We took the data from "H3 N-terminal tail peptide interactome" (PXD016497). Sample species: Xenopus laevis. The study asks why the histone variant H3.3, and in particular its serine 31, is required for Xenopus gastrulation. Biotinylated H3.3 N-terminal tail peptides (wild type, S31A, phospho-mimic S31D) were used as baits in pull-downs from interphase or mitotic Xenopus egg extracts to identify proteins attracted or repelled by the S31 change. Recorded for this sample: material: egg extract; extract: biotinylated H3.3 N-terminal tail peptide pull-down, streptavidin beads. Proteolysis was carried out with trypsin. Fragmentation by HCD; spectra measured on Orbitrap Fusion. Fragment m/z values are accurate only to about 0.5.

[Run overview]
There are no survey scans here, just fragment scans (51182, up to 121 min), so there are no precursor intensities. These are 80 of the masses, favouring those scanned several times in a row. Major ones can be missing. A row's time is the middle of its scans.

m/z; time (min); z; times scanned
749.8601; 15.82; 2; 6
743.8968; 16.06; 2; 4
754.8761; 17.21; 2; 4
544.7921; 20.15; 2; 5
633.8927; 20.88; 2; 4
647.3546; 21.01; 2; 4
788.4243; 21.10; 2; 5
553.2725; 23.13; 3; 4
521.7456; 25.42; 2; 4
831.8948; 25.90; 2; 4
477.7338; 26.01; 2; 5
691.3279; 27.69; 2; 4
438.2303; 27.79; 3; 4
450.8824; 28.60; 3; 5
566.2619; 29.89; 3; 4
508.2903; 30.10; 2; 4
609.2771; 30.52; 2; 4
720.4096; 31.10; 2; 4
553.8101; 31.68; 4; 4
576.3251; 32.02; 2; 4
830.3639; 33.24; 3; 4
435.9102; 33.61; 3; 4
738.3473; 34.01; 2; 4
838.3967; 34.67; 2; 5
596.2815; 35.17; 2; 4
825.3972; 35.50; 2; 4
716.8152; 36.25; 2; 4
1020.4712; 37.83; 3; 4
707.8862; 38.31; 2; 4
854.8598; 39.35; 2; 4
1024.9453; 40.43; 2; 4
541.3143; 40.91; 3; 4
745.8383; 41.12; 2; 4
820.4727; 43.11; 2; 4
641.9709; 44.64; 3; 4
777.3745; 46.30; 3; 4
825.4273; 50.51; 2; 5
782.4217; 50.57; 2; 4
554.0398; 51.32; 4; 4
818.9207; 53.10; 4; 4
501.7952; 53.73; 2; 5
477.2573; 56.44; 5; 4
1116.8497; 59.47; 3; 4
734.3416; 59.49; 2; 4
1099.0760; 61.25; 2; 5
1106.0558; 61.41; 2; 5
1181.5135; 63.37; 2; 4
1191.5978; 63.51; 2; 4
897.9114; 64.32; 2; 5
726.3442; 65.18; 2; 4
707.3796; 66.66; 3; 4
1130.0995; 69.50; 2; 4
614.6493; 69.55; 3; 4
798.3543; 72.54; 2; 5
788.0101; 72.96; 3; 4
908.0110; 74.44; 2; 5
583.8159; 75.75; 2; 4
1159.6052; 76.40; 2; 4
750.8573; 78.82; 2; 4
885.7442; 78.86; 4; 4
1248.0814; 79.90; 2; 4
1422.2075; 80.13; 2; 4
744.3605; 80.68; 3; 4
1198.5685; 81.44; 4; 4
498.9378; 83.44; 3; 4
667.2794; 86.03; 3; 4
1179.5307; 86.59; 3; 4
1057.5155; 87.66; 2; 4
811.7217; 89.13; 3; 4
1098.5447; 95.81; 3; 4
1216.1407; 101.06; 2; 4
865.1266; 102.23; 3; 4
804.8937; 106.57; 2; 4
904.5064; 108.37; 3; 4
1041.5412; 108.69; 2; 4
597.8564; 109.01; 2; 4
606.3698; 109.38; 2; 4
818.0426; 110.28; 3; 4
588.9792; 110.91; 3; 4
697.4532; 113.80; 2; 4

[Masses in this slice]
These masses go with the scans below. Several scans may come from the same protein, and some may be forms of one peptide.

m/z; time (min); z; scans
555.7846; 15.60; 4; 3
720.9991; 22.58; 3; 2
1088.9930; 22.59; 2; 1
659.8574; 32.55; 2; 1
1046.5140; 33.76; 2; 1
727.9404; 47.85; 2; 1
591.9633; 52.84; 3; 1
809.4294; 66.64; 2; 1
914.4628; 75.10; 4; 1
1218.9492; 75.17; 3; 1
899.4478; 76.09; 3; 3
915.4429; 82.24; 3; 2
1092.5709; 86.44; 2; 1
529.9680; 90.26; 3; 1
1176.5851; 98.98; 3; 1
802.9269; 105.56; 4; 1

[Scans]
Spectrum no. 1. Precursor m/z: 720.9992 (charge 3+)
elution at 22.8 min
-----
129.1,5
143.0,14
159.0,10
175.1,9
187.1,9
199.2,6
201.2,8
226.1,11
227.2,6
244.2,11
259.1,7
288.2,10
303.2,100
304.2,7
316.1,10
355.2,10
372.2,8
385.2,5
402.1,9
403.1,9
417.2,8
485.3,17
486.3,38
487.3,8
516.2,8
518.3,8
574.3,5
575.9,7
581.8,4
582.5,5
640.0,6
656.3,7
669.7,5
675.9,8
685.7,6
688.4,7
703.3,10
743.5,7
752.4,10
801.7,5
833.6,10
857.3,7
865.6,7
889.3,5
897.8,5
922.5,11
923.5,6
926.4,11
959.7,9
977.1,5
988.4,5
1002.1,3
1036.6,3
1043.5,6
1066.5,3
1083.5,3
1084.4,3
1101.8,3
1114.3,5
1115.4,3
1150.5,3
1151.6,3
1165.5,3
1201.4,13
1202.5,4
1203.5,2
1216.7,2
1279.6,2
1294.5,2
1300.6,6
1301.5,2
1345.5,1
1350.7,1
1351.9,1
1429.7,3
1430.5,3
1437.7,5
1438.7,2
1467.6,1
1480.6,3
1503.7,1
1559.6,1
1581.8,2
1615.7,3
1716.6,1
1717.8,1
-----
Matched peaks: 303.2 -> y2 | 288.2 -> y4^2+ | 688.4 -> y5 | 988.4 -> y9 | 1216.7 -> y11 | 1345.5 -> y12 | 1503.7 -> y14 | 752.4 -> y14^2+ | 959.7 -> y18^2+ | 143.0 -> b2 | 244.2 -> b3 | 129.1 -> y1-H2O | 1083.5 -> y10-H2O | 1036.6 -> y20-H2O^2+ | 226.1 -> b3-H2O | 402.1 -> y6^2+ or a5
Sequences that fit: {"AATGEEVSAEDLGGADLHC[+31.9898]RK": "good"}
Protein: Methylcrotonoyl-CoA carboxylase beta chain, mitochondrial (mccc2.S, A2VD97)

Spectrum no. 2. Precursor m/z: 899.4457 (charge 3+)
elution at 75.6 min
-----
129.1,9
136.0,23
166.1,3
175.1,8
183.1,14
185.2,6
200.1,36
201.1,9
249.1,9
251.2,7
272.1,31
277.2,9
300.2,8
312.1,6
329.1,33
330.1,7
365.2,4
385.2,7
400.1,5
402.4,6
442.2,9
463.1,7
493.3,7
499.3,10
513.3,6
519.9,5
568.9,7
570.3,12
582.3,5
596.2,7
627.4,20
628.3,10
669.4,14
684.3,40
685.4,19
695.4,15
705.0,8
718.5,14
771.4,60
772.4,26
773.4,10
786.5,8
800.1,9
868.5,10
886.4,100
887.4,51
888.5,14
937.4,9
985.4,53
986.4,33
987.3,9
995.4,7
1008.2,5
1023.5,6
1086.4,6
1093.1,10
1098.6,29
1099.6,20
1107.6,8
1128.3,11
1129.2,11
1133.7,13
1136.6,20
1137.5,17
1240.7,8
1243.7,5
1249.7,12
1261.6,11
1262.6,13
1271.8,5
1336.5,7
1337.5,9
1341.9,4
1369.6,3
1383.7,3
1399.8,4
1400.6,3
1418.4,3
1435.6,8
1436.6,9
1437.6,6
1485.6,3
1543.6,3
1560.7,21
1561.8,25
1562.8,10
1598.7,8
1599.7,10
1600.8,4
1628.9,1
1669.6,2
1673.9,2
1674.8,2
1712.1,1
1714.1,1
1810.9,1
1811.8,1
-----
Matched peaks: 175.1 -> y1 | 272.1 -> y2 | 385.2 -> y3 | 499.3 -> y4 | 570.3 -> y5 | 627.4 -> y6 | 684.3 -> y7 | 771.4 -> y8 | 985.4 -> y10 | 493.3 -> y10^2+ | 1098.6 -> y11 | 1261.6 -> y12 | 1560.7 -> y15 | 1673.9 -> y16 | 1128.3 -> y21^2+ | 200.1 -> b2 | 329.1 -> b3 | 442.2 -> b4 | 513.3 -> b5 | 1023.5 -> b9 | 1136.6 -> b10 | 568.9 -> b10^2+ | 1336.5 -> b12 | 1435.6 -> b13 | 718.5 -> b13^2+ | 1598.7 -> b14 | 800.1 -> b14^2+ | 183.1 -> b2-NH3 | 312.1 -> b3-NH3 | 995.4 -> a9 | 886.4 -> y9 or b8 | 136.0 -> imm. Y | 628.3 -> y6 isotope | 685.4 -> y7 isotope | 986.4 -> y10 isotope | 1137.5 -> b10 isotope | 1436.6 -> b13 isotope | 1561.8 -> y15 isotope | 1599.7 -> b14 isotope
Sequences that fit: {"AQEIAMQNHLPCVYLVDSGGANLPR": "firm"}
Protein: Methylcrotonoyl-CoA carboxylase beta chain, mitochondrial (mccc2.S, A2VD97)

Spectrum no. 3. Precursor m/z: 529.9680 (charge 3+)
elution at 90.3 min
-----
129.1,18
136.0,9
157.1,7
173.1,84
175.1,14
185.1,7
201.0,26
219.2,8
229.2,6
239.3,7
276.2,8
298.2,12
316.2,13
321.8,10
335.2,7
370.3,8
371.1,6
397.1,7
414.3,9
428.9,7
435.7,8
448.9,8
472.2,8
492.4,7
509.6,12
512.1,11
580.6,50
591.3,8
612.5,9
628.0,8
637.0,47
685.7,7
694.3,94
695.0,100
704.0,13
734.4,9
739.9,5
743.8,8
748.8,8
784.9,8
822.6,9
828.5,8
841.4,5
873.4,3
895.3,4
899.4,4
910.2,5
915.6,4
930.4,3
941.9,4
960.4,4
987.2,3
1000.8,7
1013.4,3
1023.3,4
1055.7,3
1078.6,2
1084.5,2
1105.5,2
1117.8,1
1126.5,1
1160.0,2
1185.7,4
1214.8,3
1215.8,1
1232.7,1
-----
Matched peaks: 175.1 -> y1 | 828.5 -> y7 | 580.6 -> y10^2+ | 637.0 -> y11^2+ | 694.3 -> y12^2+ | 743.8 -> y13^2+ | 201.0 -> b2 | 316.2 -> b3 | 873.4 -> b8 | 157.1 -> y1-H2O | 628.0 -> y11-H2O^2+ | 298.2 -> b3-H2O | 173.1 -> a2
Sequences that fit: {"TVDISMILAEAIRR": "firm"}
Protein: Phosphoribosyl pyrophosphate synthase-associated protein 2 (XELAEV_18045507mg, A0A974C0Q0)

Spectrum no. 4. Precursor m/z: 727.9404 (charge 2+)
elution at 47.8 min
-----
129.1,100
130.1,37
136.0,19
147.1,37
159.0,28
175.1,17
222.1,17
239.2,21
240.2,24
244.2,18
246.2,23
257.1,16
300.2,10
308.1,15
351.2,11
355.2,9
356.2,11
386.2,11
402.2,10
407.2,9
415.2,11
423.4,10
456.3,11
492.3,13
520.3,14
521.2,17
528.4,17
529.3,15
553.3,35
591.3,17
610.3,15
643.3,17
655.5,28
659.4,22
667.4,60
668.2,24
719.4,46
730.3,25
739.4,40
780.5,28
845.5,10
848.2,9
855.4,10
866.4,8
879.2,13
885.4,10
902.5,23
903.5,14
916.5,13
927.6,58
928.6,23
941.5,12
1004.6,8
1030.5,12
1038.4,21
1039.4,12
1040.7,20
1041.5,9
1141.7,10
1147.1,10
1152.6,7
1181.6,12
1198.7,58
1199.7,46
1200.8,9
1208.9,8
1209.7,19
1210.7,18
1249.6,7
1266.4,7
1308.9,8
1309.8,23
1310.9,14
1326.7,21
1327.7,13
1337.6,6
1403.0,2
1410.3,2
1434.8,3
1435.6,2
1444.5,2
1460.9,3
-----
Matched peaks: 147.1 -> y1 | 246.2 -> y2 | 456.3 -> y4 | 553.3 -> y5 | 610.3 -> y6 | 667.4 -> y7 | 780.5 -> y8 | 927.6 -> y9 | 1040.7 -> y10 | 1141.7 -> y11 | 1198.7 -> y12 | 1326.7 -> y13 | 257.1 -> b2 | 415.2 -> b4 | 528.4 -> b5 | 845.5 -> b8 | 423.4 -> b8^2+ | 902.5 -> b9 | 1209.7 -> b12 | 129.1 -> y1-H2O | 239.2 -> b2-H2O | 240.2 -> b2-NH3 | 885.4 -> b9-NH3 | 1181.6 -> y12-NH3 or a12 | 719.4 -> precursor-H2O^2+ | 668.2 -> y7 isotope | 903.5 -> b9 isotope | 928.6 -> y9 isotope | 1041.5 -> y10 isotope | 1199.7 -> y12 isotope | 1210.7 -> b12 isotope | 1327.7 -> y13 isotope
Sequences that fit: {"KQGTIFLGGPPLVK": "firm"}
Protein: Methylcrotonoyl-CoA carboxylase beta chain, mitochondrial (mccc2.S, A2VD97)

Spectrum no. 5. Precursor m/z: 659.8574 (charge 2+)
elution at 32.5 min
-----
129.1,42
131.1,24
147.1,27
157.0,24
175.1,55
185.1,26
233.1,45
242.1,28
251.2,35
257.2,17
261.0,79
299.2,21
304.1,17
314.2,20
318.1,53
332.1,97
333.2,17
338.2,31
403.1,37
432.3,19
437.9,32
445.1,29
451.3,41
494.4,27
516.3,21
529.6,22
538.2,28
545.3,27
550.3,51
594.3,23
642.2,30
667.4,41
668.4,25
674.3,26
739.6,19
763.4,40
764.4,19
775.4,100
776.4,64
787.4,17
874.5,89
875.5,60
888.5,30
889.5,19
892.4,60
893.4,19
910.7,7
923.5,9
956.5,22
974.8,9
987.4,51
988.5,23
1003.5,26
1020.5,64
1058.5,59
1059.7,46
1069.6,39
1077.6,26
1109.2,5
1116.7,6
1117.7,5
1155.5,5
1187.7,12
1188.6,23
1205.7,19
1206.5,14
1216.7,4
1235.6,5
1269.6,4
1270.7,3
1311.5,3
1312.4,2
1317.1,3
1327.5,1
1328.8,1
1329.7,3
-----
Matched peaks: 175.1 -> y1 | 304.1 -> y2 | 432.3 -> y3 | 545.3 -> y4 | 674.3 -> y5 | 338.2 -> y5^2+ | 775.4 -> y6 | 874.5 -> y7 | 437.9 -> y7^2+ | 987.4 -> y8 | 494.4 -> y8^2+ | 1058.5 -> y9 | 1187.7 -> y10 | 594.3 -> y10^2+ | 261.0 -> b2 | 332.1 -> b3 | 445.1 -> b4 | 157.0 -> y1-H2O | 314.2 -> b3-H2O | 233.1 -> a2 | 516.3 -> a5 | 1116.7 -> a10 | 776.4 -> y6 isotope | 875.5 -> y7 isotope | 988.5 -> y8 isotope | 1059.7 -> y9 isotope
Sequences that fit: {"MEALVTELKER": "firm"}
Protein: Methylcrotonoyl-CoA carboxylase beta chain, mitochondrial (mccc2.S, A2VD97)

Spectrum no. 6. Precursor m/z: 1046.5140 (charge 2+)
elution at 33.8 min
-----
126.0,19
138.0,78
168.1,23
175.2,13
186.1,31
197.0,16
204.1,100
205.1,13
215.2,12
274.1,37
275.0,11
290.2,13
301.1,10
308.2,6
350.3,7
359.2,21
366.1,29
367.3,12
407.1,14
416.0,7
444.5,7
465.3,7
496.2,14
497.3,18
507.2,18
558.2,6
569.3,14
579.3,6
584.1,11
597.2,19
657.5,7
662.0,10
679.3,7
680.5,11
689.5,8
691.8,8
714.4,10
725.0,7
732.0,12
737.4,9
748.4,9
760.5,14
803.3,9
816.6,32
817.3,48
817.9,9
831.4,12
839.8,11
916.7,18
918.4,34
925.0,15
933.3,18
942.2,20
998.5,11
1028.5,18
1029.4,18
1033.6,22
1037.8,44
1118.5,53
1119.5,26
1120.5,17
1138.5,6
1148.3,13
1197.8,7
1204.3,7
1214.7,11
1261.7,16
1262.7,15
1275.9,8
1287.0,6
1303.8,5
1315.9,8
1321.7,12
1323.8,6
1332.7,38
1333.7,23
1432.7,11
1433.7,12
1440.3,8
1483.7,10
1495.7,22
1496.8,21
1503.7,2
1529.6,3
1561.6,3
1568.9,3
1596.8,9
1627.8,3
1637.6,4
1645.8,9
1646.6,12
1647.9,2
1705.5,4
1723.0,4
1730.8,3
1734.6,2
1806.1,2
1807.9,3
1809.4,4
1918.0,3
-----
Matched peaks: 175.2 -> y1 | 359.2 -> y3 | 496.2 -> y4 | 680.5 -> y6 | 817.3 -> y7 | 918.4 -> y8 | 1033.6 -> y9 | 1148.3 -> y10 | 1261.7 -> y11 | 1332.7 -> y12 | 1495.7 -> y13 | 748.4 -> y13^2+ | 816.6 -> y14^2+ | 925.0 -> y16^2+ | 597.2 -> b6 | 760.5 -> b7 | 831.4 -> b8 | 1483.7 -> b14 | 1596.8 -> b15 | 1918.0 -> b18 | 1730.8 -> y15-NH3 | 579.3 -> b6-H2O | 569.3 -> a6 | 803.3 -> a8 | 1037.8 -> precursor-H2O^2+ | 1262.7 -> y11 isotope | 1333.7 -> y12 isotope | 1496.8 -> y13 isotope
Sequences that fit: {"SGVTDHYALDDTHALHLAR": "firm"}
Protein: Methylcrotonoyl-CoA carboxylase beta chain, mitochondrial (mccc2.S, A2VD97)

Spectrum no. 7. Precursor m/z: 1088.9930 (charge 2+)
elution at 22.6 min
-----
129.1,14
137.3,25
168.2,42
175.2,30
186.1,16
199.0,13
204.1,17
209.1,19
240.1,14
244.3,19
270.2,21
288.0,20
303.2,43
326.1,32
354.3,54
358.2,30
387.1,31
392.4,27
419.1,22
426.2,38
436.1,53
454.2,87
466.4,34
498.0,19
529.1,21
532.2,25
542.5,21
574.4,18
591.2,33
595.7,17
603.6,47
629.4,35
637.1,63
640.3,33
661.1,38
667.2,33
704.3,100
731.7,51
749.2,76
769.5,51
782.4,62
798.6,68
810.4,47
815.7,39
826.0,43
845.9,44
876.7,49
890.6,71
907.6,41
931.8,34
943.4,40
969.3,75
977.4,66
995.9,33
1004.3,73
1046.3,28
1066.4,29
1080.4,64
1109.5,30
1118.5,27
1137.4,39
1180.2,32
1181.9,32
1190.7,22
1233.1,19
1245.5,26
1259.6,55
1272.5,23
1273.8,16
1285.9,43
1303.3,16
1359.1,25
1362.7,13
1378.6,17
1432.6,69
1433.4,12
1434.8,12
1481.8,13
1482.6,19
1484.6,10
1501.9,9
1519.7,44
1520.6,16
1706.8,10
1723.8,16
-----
Compared with scan 1, this peptide measures about 16.00 Da heavier. Recurring here: scan 1's b3 and y2. Shifted by that mass: that scan's y5 to 704.3, y9 to 1004.3, y14 to 1519.7.
Matched peaks: 303.2 -> y2 | 454.2 -> y3 | 591.2 -> y4 | 704.3 -> y5 | 1004.3 -> y9 | 1432.6 -> y13 | 1519.7 -> y14 | 244.3 -> b3 | 1723.8 -> b18 | 129.1 -> y1-H2O | 436.1 -> y3-H2O | 640.3 -> b7-H2O | 1433.4 -> y13 isotope | 1520.6 -> y14 isotope
Sequences that fit: {"AATGEEVSAEDLGGADLHC[+47.9847]RK": "good"}
Protein: Methylcrotonoyl-CoA carboxylase beta chain, mitochondrial (mccc2.S, A2VD97)

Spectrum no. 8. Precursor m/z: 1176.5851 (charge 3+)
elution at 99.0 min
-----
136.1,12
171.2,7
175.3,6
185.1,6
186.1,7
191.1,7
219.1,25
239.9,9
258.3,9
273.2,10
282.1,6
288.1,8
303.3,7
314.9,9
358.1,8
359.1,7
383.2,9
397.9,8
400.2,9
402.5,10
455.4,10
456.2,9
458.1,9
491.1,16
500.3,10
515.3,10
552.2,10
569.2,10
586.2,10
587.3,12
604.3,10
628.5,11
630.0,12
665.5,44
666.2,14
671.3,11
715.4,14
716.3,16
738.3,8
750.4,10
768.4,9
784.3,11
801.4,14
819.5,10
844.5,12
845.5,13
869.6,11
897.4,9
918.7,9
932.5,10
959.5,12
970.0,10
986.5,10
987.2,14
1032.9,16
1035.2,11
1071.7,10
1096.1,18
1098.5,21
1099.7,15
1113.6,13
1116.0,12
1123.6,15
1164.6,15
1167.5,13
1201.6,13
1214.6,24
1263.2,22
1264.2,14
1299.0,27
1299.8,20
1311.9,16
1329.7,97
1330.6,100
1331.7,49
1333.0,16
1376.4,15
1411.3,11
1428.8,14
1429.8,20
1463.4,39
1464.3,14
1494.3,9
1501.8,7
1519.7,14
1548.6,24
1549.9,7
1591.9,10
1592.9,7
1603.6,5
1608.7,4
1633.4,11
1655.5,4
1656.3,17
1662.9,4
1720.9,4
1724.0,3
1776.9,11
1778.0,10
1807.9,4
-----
Matched peaks: 303.3 -> y2 | 515.3 -> y4 | 258.3 -> y4^2+ | 628.5 -> y5 | 314.9 -> y5^2+ | 715.4 -> y6 | 358.1 -> y6^2+ | 844.5 -> y7 | 959.5 -> y8 | 1329.7 -> y12 | 665.5 -> y12^2+ | 1428.8 -> y13 | 1591.9 -> y14 | 1662.9 -> y15 | 1776.9 -> y17 | 1098.5 -> y22^2+ | 1263.2 -> y25^2+ | 1299.0 -> y26^2+ | 1519.7 -> y30^2+ | 1655.5 -> y33^2+ | 219.1 -> b2 | 491.1 -> b5 | 604.3 -> b6 | 819.5 -> b8 | 932.5 -> b9 | 1201.6 -> b12 | 1214.6 -> y11-H2O | 288.1 -> b3-H2O | 586.2 -> b6-H2O | 801.4 -> b8-H2O | 986.5 -> b10-NH3 | 191.1 -> a2 | 587.3 -> b6-NH3 or y17-H2O^3+ | 136.1 -> imm. Y | 1330.6 -> y12 isotope | 1592.9 -> y14 isotope | 1778.0 -> y17 isotope
Sequences that fit: {"MSSQGISQIAVVMGSCTAGGAYVPAMADESIIVRK": "firm"}
Protein: Methylcrotonoyl-CoA carboxylase beta chain, mitochondrial (mccc2.S, A2VD97)

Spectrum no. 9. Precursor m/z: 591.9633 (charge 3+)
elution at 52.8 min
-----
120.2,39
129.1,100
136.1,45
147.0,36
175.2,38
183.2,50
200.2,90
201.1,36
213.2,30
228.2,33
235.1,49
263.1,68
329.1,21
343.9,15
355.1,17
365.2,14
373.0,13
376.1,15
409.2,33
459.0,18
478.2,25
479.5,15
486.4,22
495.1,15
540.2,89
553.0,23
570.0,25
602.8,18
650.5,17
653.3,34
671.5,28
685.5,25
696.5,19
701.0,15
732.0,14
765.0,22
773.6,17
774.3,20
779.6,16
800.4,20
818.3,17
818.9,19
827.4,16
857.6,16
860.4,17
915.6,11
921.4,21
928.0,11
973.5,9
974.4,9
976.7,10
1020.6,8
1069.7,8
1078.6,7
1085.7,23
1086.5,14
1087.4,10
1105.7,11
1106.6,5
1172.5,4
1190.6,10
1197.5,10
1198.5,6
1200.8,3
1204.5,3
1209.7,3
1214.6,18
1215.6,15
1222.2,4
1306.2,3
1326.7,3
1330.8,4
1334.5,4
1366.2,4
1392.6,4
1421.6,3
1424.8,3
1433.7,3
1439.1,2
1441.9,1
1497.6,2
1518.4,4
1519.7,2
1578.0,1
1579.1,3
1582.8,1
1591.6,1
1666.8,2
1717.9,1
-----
Matched peaks: 175.2 -> y1 | 409.2 -> y3 | 540.2 -> y4 | 653.3 -> y5 | 486.4 -> y8^2+ | 1085.7 -> y9 | 1214.6 -> y10 | 774.3 -> y13^2+ | 860.4 -> b8 | 974.4 -> b9 | 1197.5 -> y10-NH3 | 200.2 -> a2 | 228.2 -> b2 or y2-H2O | 765.0 -> b13^2+ or y13-H2O^2+ | 800.4 -> y6 or b14^2+ | 120.2 -> imm. F | 136.1 -> imm. Y | 1086.5 -> y9 isotope | 1198.5 -> y10-NH3 isotope | 1215.6 -> y10 isotope
Sequences that fit: {"NLGFKENGNFIMYAR": "firm"}
Protein: Disintegrin and metalloproteinase domain-containing protein 10 (adam10, Q8JIY1)

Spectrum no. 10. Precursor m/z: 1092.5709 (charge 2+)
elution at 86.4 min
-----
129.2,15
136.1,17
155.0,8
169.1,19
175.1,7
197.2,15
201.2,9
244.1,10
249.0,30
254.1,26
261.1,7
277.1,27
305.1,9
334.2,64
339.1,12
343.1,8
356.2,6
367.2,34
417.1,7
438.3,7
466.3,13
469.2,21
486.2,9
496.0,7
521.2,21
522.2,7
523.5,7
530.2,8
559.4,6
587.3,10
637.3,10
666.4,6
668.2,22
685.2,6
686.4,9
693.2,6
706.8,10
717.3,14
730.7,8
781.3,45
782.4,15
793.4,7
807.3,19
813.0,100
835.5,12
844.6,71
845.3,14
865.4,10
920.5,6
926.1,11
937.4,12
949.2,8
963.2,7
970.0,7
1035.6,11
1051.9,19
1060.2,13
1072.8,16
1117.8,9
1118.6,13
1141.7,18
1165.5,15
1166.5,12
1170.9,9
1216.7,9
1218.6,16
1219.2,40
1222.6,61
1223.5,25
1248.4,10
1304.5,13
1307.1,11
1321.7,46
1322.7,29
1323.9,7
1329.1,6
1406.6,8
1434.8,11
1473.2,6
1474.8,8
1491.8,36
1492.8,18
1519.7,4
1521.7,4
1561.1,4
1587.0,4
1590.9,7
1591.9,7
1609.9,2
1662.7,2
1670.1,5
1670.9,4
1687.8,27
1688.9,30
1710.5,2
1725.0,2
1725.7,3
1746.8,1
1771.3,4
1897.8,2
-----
Matched peaks: 305.1 -> y3 | 521.2 -> y5 | 668.2 -> y6 | 781.3 -> y7 | 937.4 -> y9 | 1165.5 -> y11 | 1222.6 -> y12 | 1321.7 -> y13 | 1434.8 -> y14 | 1491.8 -> y15 | 1590.9 -> y16 | 1687.8 -> y17 | 844.6 -> y17^2+ | 926.1 -> y18^2+ | 277.1 -> b2 | 334.2 -> b3 | 693.2 -> b6 | 129.2 -> y1-H2O | 201.2 -> y2-NH3 | 417.1 -> y4-NH3 | 920.5 -> y9-NH3 | 1474.8 -> y15-NH3 | 845.3 -> b8-H2O | 249.0 -> a2 | 469.2 -> a4 | 835.5 -> y17-H2O^2+ or a8 | 136.1 -> imm. Y | 522.2 -> y5 isotope | 782.4 -> y7 isotope | 1166.5 -> y11 isotope | 1223.5 -> y12 isotope | 1322.7 -> y13 isotope | 1492.8 -> y15 isotope | 1591.9 -> y16 isotope | 1688.9 -> y17 isotope
Sequences that fit: {"IYGYPVGIVGNNGVLFSESAK": "firm"}
Protein: Methylcrotonoyl-CoA carboxylase beta chain, mitochondrial (mccc2.S, A2VD97)

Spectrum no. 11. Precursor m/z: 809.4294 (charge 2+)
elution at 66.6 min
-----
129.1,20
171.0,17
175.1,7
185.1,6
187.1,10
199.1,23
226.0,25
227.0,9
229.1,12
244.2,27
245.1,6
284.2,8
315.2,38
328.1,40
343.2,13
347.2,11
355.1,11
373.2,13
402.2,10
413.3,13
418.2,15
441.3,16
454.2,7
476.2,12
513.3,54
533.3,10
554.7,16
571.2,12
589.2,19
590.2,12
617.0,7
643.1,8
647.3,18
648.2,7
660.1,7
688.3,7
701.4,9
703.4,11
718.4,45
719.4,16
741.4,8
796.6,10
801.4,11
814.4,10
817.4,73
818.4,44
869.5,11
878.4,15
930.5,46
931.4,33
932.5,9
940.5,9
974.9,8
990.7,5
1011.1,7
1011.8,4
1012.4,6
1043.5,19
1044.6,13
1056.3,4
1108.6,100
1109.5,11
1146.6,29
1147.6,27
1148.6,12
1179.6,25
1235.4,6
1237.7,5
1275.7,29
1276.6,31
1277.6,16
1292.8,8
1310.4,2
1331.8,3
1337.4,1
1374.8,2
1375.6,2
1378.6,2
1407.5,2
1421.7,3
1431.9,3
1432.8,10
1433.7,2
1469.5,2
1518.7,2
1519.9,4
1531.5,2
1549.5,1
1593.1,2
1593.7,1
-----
Matched peaks: 347.2 -> y3 | 418.2 -> y4 | 533.3 -> y5 | 647.3 -> y6 | 718.4 -> y7 | 817.4 -> y8 | 930.5 -> y9 | 1043.5 -> y10 | 1146.6 -> y11 | 1275.7 -> y12 | 1374.8 -> y13 | 1431.9 -> y14 | 187.1 -> b2 | 244.2 -> b3 | 343.2 -> b4 | 688.3 -> b7 | 801.4 -> b8 | 129.1 -> y1-H2O | 229.1 -> y2-NH3 | 701.4 -> y7-NH3 | 513.3 -> y10-H2O^2+ | 226.0 -> b3-H2O | 454.2 -> b5-H2O | 315.2 -> a4 | 648.2 -> y6 isotope | 719.4 -> y7 isotope | 818.4 -> y8 isotope | 931.4 -> y9 isotope | 1044.6 -> y10 isotope
Sequences that fit: {"VSGVECLIVANDATVK": "firm"}
Protein: Methylcrotonoyl-CoA carboxylase beta chain, mitochondrial (mccc2.S, A2VD97)

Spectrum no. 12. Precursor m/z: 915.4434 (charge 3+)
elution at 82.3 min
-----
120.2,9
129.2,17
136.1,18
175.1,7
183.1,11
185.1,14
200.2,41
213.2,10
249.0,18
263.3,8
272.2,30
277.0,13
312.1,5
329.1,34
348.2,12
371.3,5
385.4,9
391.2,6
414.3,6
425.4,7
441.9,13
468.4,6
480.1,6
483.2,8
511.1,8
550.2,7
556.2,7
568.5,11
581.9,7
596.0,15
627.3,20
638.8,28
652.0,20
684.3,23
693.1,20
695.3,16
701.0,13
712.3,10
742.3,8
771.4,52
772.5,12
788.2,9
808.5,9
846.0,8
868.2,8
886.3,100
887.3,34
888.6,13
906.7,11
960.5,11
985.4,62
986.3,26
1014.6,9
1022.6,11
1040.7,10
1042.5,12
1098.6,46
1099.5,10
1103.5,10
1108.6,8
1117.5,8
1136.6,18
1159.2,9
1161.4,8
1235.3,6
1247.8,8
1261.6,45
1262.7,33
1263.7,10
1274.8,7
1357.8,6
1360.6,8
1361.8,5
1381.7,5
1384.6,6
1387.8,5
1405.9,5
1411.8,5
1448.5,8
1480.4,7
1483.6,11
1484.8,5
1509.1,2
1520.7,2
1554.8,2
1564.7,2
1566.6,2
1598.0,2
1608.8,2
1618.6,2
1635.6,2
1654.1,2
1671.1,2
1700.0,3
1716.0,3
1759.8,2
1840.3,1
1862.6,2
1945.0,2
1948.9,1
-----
Against scan 2, the neutral mass is about 47.99 Da heavier. Shared peaks include scan 2's y2, y3, y6, y7, y8, y10, y11 and y12. Moved by the same mass, divided by the ion's charge: that scan's b12 to 1384.6, b13 to 1483.6, b13^2+ to 742.3, y15 to 1608.8.
Matched peaks: 175.1 -> y1 | 272.2 -> y2 | 385.4 -> y3 | 627.3 -> y6 | 684.3 -> y7 | 771.4 -> y8 | 985.4 -> y10 | 1098.6 -> y11 | 1261.6 -> y12 | 1360.6 -> y13 | 1608.8 -> y15 | 701.0 -> y19^3+ | 200.2 -> b2 | 329.1 -> b3 | 1136.6 -> b10 | 1384.6 -> b12 | 693.1 -> b12^2+ | 1483.6 -> b13 | 742.3 -> b13^2+ | 1759.8 -> b15 | 183.1 -> b2-NH3 | 312.1 -> b3-NH3 | 414.3 -> a4 | 868.2 -> b8-H2O or y9-H2O | 886.3 -> y9 or b8 | 1042.5 -> y19-NH3^2+ or y19-H2O^2+ | 136.1 -> imm. Y | 986.3 -> y10 isotope | 1099.5 -> y11 isotope | 1262.7 -> y12 isotope | 1361.8 -> y13 isotope
Sequences that fit: {"AQEIAMQNHLPC[+47.9847]VYLVDSGGANLPR": "good"}
Protein: Methylcrotonoyl-CoA carboxylase beta chain, mitochondrial (mccc2.S, A2VD97)

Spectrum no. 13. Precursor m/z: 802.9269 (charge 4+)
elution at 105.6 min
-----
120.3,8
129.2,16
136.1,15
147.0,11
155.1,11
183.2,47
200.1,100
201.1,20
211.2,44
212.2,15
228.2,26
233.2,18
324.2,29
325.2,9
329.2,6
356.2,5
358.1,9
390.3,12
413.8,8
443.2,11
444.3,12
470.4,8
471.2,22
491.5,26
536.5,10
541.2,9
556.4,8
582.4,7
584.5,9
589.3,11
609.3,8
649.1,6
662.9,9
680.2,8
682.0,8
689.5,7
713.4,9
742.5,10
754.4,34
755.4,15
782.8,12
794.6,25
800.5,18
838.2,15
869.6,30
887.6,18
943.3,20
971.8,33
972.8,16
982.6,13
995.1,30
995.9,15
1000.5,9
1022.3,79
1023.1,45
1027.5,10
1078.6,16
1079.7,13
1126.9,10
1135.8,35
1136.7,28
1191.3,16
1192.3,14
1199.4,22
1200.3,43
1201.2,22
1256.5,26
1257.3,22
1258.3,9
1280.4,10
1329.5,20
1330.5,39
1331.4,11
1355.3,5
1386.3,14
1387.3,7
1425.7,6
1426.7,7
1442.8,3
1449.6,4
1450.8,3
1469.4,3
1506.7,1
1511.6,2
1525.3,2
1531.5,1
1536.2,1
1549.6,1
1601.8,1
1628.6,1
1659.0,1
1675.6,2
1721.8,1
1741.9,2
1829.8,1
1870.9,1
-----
Matched peaks: 147.0 -> y1 | 390.3 -> y4 | 589.3 -> y6 | 887.6 -> y10 | 444.3 -> y10^2+ | 754.4 -> y15^2+ | 536.5 -> y16^3+ | 943.3 -> y18^2+ | 971.8 -> y19^2+ | 1022.3 -> y20^2+ | 682.0 -> y20^3+ | 1078.6 -> y21^2+ | 1135.8 -> y22^2+ | 1199.4 -> y23^2+ | 1256.5 -> y24^2+ | 1329.5 -> y25^2+ | 1386.3 -> y26^2+ | 1442.8 -> y27^2+ | 228.2 -> b2 | 470.4 -> b8^2+ | 662.9 -> b12^2+ | 211.2 -> b2-NH3 | 200.1 -> a2 or y2-H2O | 869.6 -> y17^2+ or y10-H2O | 120.3 -> imm. F | 136.1 -> imm. Y
Sequences that fit: {"NIPLIFLQNITGFMVGRDYEAGGIAKDGAK": "firm"}
Protein: Methylcrotonoyl-CoA carboxylase beta chain, mitochondrial (mccc2.S, A2VD97)

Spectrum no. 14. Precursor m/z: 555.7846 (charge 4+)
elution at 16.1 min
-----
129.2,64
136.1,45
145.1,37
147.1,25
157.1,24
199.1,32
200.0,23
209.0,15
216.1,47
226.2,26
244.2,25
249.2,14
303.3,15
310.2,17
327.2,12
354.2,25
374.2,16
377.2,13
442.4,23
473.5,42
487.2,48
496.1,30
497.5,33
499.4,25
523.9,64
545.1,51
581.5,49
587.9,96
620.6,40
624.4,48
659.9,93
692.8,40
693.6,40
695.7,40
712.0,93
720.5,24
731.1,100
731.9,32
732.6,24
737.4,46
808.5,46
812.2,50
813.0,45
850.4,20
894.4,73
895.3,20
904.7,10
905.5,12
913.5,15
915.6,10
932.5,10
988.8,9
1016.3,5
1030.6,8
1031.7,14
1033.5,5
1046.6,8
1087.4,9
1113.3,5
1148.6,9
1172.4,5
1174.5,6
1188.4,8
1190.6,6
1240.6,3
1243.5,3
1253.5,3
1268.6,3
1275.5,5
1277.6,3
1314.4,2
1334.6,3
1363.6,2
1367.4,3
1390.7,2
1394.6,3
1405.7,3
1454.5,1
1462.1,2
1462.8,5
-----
Against scan 6, this peptide measures about 128.10 Da heavier. Shifted by that mass: that scan's y1 to 303.3 (y2 here), y3 to 487.2 (y4 here), y4 to 624.4 (y5 here), y6 to 808.5 (y7 here), y8 to 1046.6 (y9 here).
Matched peaks: 147.1 -> y1 | 303.3 -> y2 | 374.2 -> y3 | 487.2 -> y4 | 624.4 -> y5 | 737.4 -> y6 | 808.5 -> y7 | 473.5 -> y8^2+ | 1046.6 -> y9 | 523.9 -> y9^2+ | 581.5 -> y10^2+ | 695.7 -> y12^2+ | 731.1 -> y13^2+ | 812.2 -> y14^2+ | 988.8 -> y17^2+ | 659.9 -> y17^3+ | 692.8 -> y18^3+ | 712.0 -> y19^3+ | 145.1 -> b2 | 1174.5 -> b11 | 587.9 -> b11^2+ | 1275.5 -> b12 | 129.2 -> y1-H2O | 720.5 -> y6-NH3 | 226.2 -> b3-H2O | 327.2 -> b4-H2O | 1394.6 -> b13-H2O | 216.1 -> a3 | 244.2 -> b3 or y4^2+ | 136.1 -> imm. Y
Sequences that fit: {"SGVTDHYALDDTHALHLARK": "firm"}
Protein: Methylcrotonoyl-CoA carboxylase beta chain, mitochondrial (mccc2.S, A2VD97)

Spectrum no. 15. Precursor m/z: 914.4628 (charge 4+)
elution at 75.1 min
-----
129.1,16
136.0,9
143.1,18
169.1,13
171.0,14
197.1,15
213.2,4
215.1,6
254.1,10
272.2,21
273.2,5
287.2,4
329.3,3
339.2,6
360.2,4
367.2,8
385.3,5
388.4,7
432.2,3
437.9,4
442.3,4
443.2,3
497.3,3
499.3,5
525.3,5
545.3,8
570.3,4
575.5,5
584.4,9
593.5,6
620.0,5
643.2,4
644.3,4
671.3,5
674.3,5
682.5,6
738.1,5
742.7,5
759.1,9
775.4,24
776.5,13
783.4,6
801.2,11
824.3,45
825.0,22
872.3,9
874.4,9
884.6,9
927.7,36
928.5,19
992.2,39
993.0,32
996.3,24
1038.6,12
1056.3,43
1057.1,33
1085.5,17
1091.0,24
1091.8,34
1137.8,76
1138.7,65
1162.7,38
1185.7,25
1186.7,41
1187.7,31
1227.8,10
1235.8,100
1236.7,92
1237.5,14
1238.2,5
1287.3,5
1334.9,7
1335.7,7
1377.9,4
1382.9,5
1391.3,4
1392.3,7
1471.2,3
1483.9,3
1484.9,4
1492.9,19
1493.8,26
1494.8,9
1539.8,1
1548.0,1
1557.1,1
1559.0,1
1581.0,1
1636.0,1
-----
Compared with scan 5, the neutral mass is about 2336.12 Da heavier. Recurring here: that scan's y3, y4, y5, y6, y7 and y7^2+.
Matched peaks: 432.2 -> y3 | 545.3 -> y4 | 674.3 -> y5 | 775.4 -> y6 | 388.4 -> y6^2+ | 874.4 -> y7 | 437.9 -> y7^2+ | 738.1 -> y12^2+ | 927.7 -> y15^2+ | 992.2 -> y16^2+ | 1056.3 -> y17^2+ | 1137.8 -> y18^2+ | 759.1 -> y18^3+ | 1235.8 -> y20^2+ | 824.3 -> y20^3+ | 1492.9 -> y25^2+ | 1038.6 -> y26^3+ | 1162.7 -> y30^3+ | 171.0 -> b2 | 272.2 -> b3 | 385.3 -> b4 | 442.3 -> b5 | 671.3 -> b7 | 1185.7 -> b12 | 593.5 -> b12^2+ | 1391.3 -> b25^2+ | 287.2 -> y2-NH3 | 1483.9 -> y25-H2O^2+ | 254.1 -> b3-H2O | 367.2 -> b4-H2O | 525.3 -> b6-H2O | 143.1 -> a2 | 1091.0 -> b20^2+ or y28^3+ | 136.0 -> imm. Y | 776.5 -> y6 isotope
Sequences that fit: {"VATIGTKPDSNTPVYQESYERMEALVTELKER": "firm"}
Protein: Methylcrotonoyl-CoA carboxylase beta chain, mitochondrial (mccc2.S, A2VD97)

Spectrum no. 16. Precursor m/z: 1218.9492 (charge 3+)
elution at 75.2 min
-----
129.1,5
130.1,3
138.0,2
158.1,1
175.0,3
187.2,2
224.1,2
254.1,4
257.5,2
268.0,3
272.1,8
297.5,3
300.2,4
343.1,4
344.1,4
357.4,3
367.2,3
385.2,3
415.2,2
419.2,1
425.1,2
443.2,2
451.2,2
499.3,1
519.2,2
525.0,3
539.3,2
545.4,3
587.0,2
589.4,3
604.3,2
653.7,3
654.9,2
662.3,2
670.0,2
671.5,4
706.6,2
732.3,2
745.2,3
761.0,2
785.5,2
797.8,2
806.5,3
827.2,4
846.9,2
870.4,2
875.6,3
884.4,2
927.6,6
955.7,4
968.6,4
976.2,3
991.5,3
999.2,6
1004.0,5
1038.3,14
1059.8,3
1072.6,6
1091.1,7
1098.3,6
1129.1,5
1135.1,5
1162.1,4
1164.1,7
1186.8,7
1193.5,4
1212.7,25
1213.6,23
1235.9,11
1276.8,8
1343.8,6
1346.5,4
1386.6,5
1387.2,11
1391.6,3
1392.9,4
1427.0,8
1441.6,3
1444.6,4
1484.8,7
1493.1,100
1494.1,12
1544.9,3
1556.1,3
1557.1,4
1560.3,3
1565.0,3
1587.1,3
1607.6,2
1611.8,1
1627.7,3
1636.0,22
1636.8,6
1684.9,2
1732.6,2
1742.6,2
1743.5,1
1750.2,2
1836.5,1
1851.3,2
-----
The same neutral mass as scan 15, in a different charge state and at about the same time. Shared peaks include that scan's b3, b4, b7, y4, y20^2+, y25^2+ and y26^3+.
Matched peaks: 175.0 -> y1 | 545.4 -> y4 | 1235.9 -> y20^2+ | 1493.1 -> y25^2+ | 1557.1 -> y26^2+ | 1038.3 -> y26^3+ | 1636.0 -> y28^2+ | 272.1 -> b3 | 385.2 -> b4 | 671.5 -> b7 | 1544.9 -> b15 | 254.1 -> b3-H2O | 367.2 -> b4-H2O
Sequences that fit: {"VATIGTKPDSNTPVYQESYERMEALVTELKER": "firm"}
Protein: Methylcrotonoyl-CoA carboxylase beta chain, mitochondrial (mccc2.S, A2VD97)

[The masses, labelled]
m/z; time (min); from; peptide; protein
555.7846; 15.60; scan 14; SGVTDHYALDDTHALHLARK; mccc2.S
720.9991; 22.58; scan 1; AATGEEVSAEDLGGADLHC[+31.9898]RK; mccc2.S
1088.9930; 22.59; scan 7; AATGEEVSAEDLGGADLHC[+47.9847]RK; mccc2.S
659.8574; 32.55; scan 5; MEALVTELKER; mccc2.S
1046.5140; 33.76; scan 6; SGVTDHYALDDTHALHLAR; mccc2.S
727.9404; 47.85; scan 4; KQGTIFLGGPPLVK; mccc2.S
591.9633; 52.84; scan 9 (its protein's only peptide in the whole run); NLGFKENGNFIMYAR; adam10 (rests on one peptide)
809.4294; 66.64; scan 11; VSGVECLIVANDATVK; mccc2.S
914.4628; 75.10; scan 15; VATIGTKPDSNTPVYQESYERMEALVTELKER; mccc2.S
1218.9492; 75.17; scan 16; VATIGTKPDSNTPVYQESYERMEALVTELKER; mccc2.S
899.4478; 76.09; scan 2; AQEIAMQNHLPCVYLVDSGGANLPR; mccc2.S
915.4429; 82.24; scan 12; AQEIAMQNHLPC[+47.9847]VYLVDSGGANLPR; mccc2.S
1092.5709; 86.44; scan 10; IYGYPVGIVGNNGVLFSESAK; mccc2.S
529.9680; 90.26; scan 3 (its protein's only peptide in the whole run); TVDISMILAEAIRR; Phosphoribosyl pyrophosphate synthase-associated protein 2 (A0A974C0Q0) (rests on one peptide)
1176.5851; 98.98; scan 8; MSSQGISQIAVVMGSCTAGGAYVPAMADESIIVRK; mccc2.S
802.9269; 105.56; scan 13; NIPLIFLQNITGFMVGRDYEAGGIAKDGAK; mccc2.S

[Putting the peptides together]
- Scans 1, 2, 4, 5, 6, 7, 8, 10, 11, 12, 13, 14, 15 and 16: 11 peptides of Methylcrotonoyl-CoA carboxylase beta chain, mitochondrial (mccc2.S, A2VD97). These scans cover residues 27-58, 125-140, 155-179, 200-288, 361-381 and 394-423 of its 562 residues.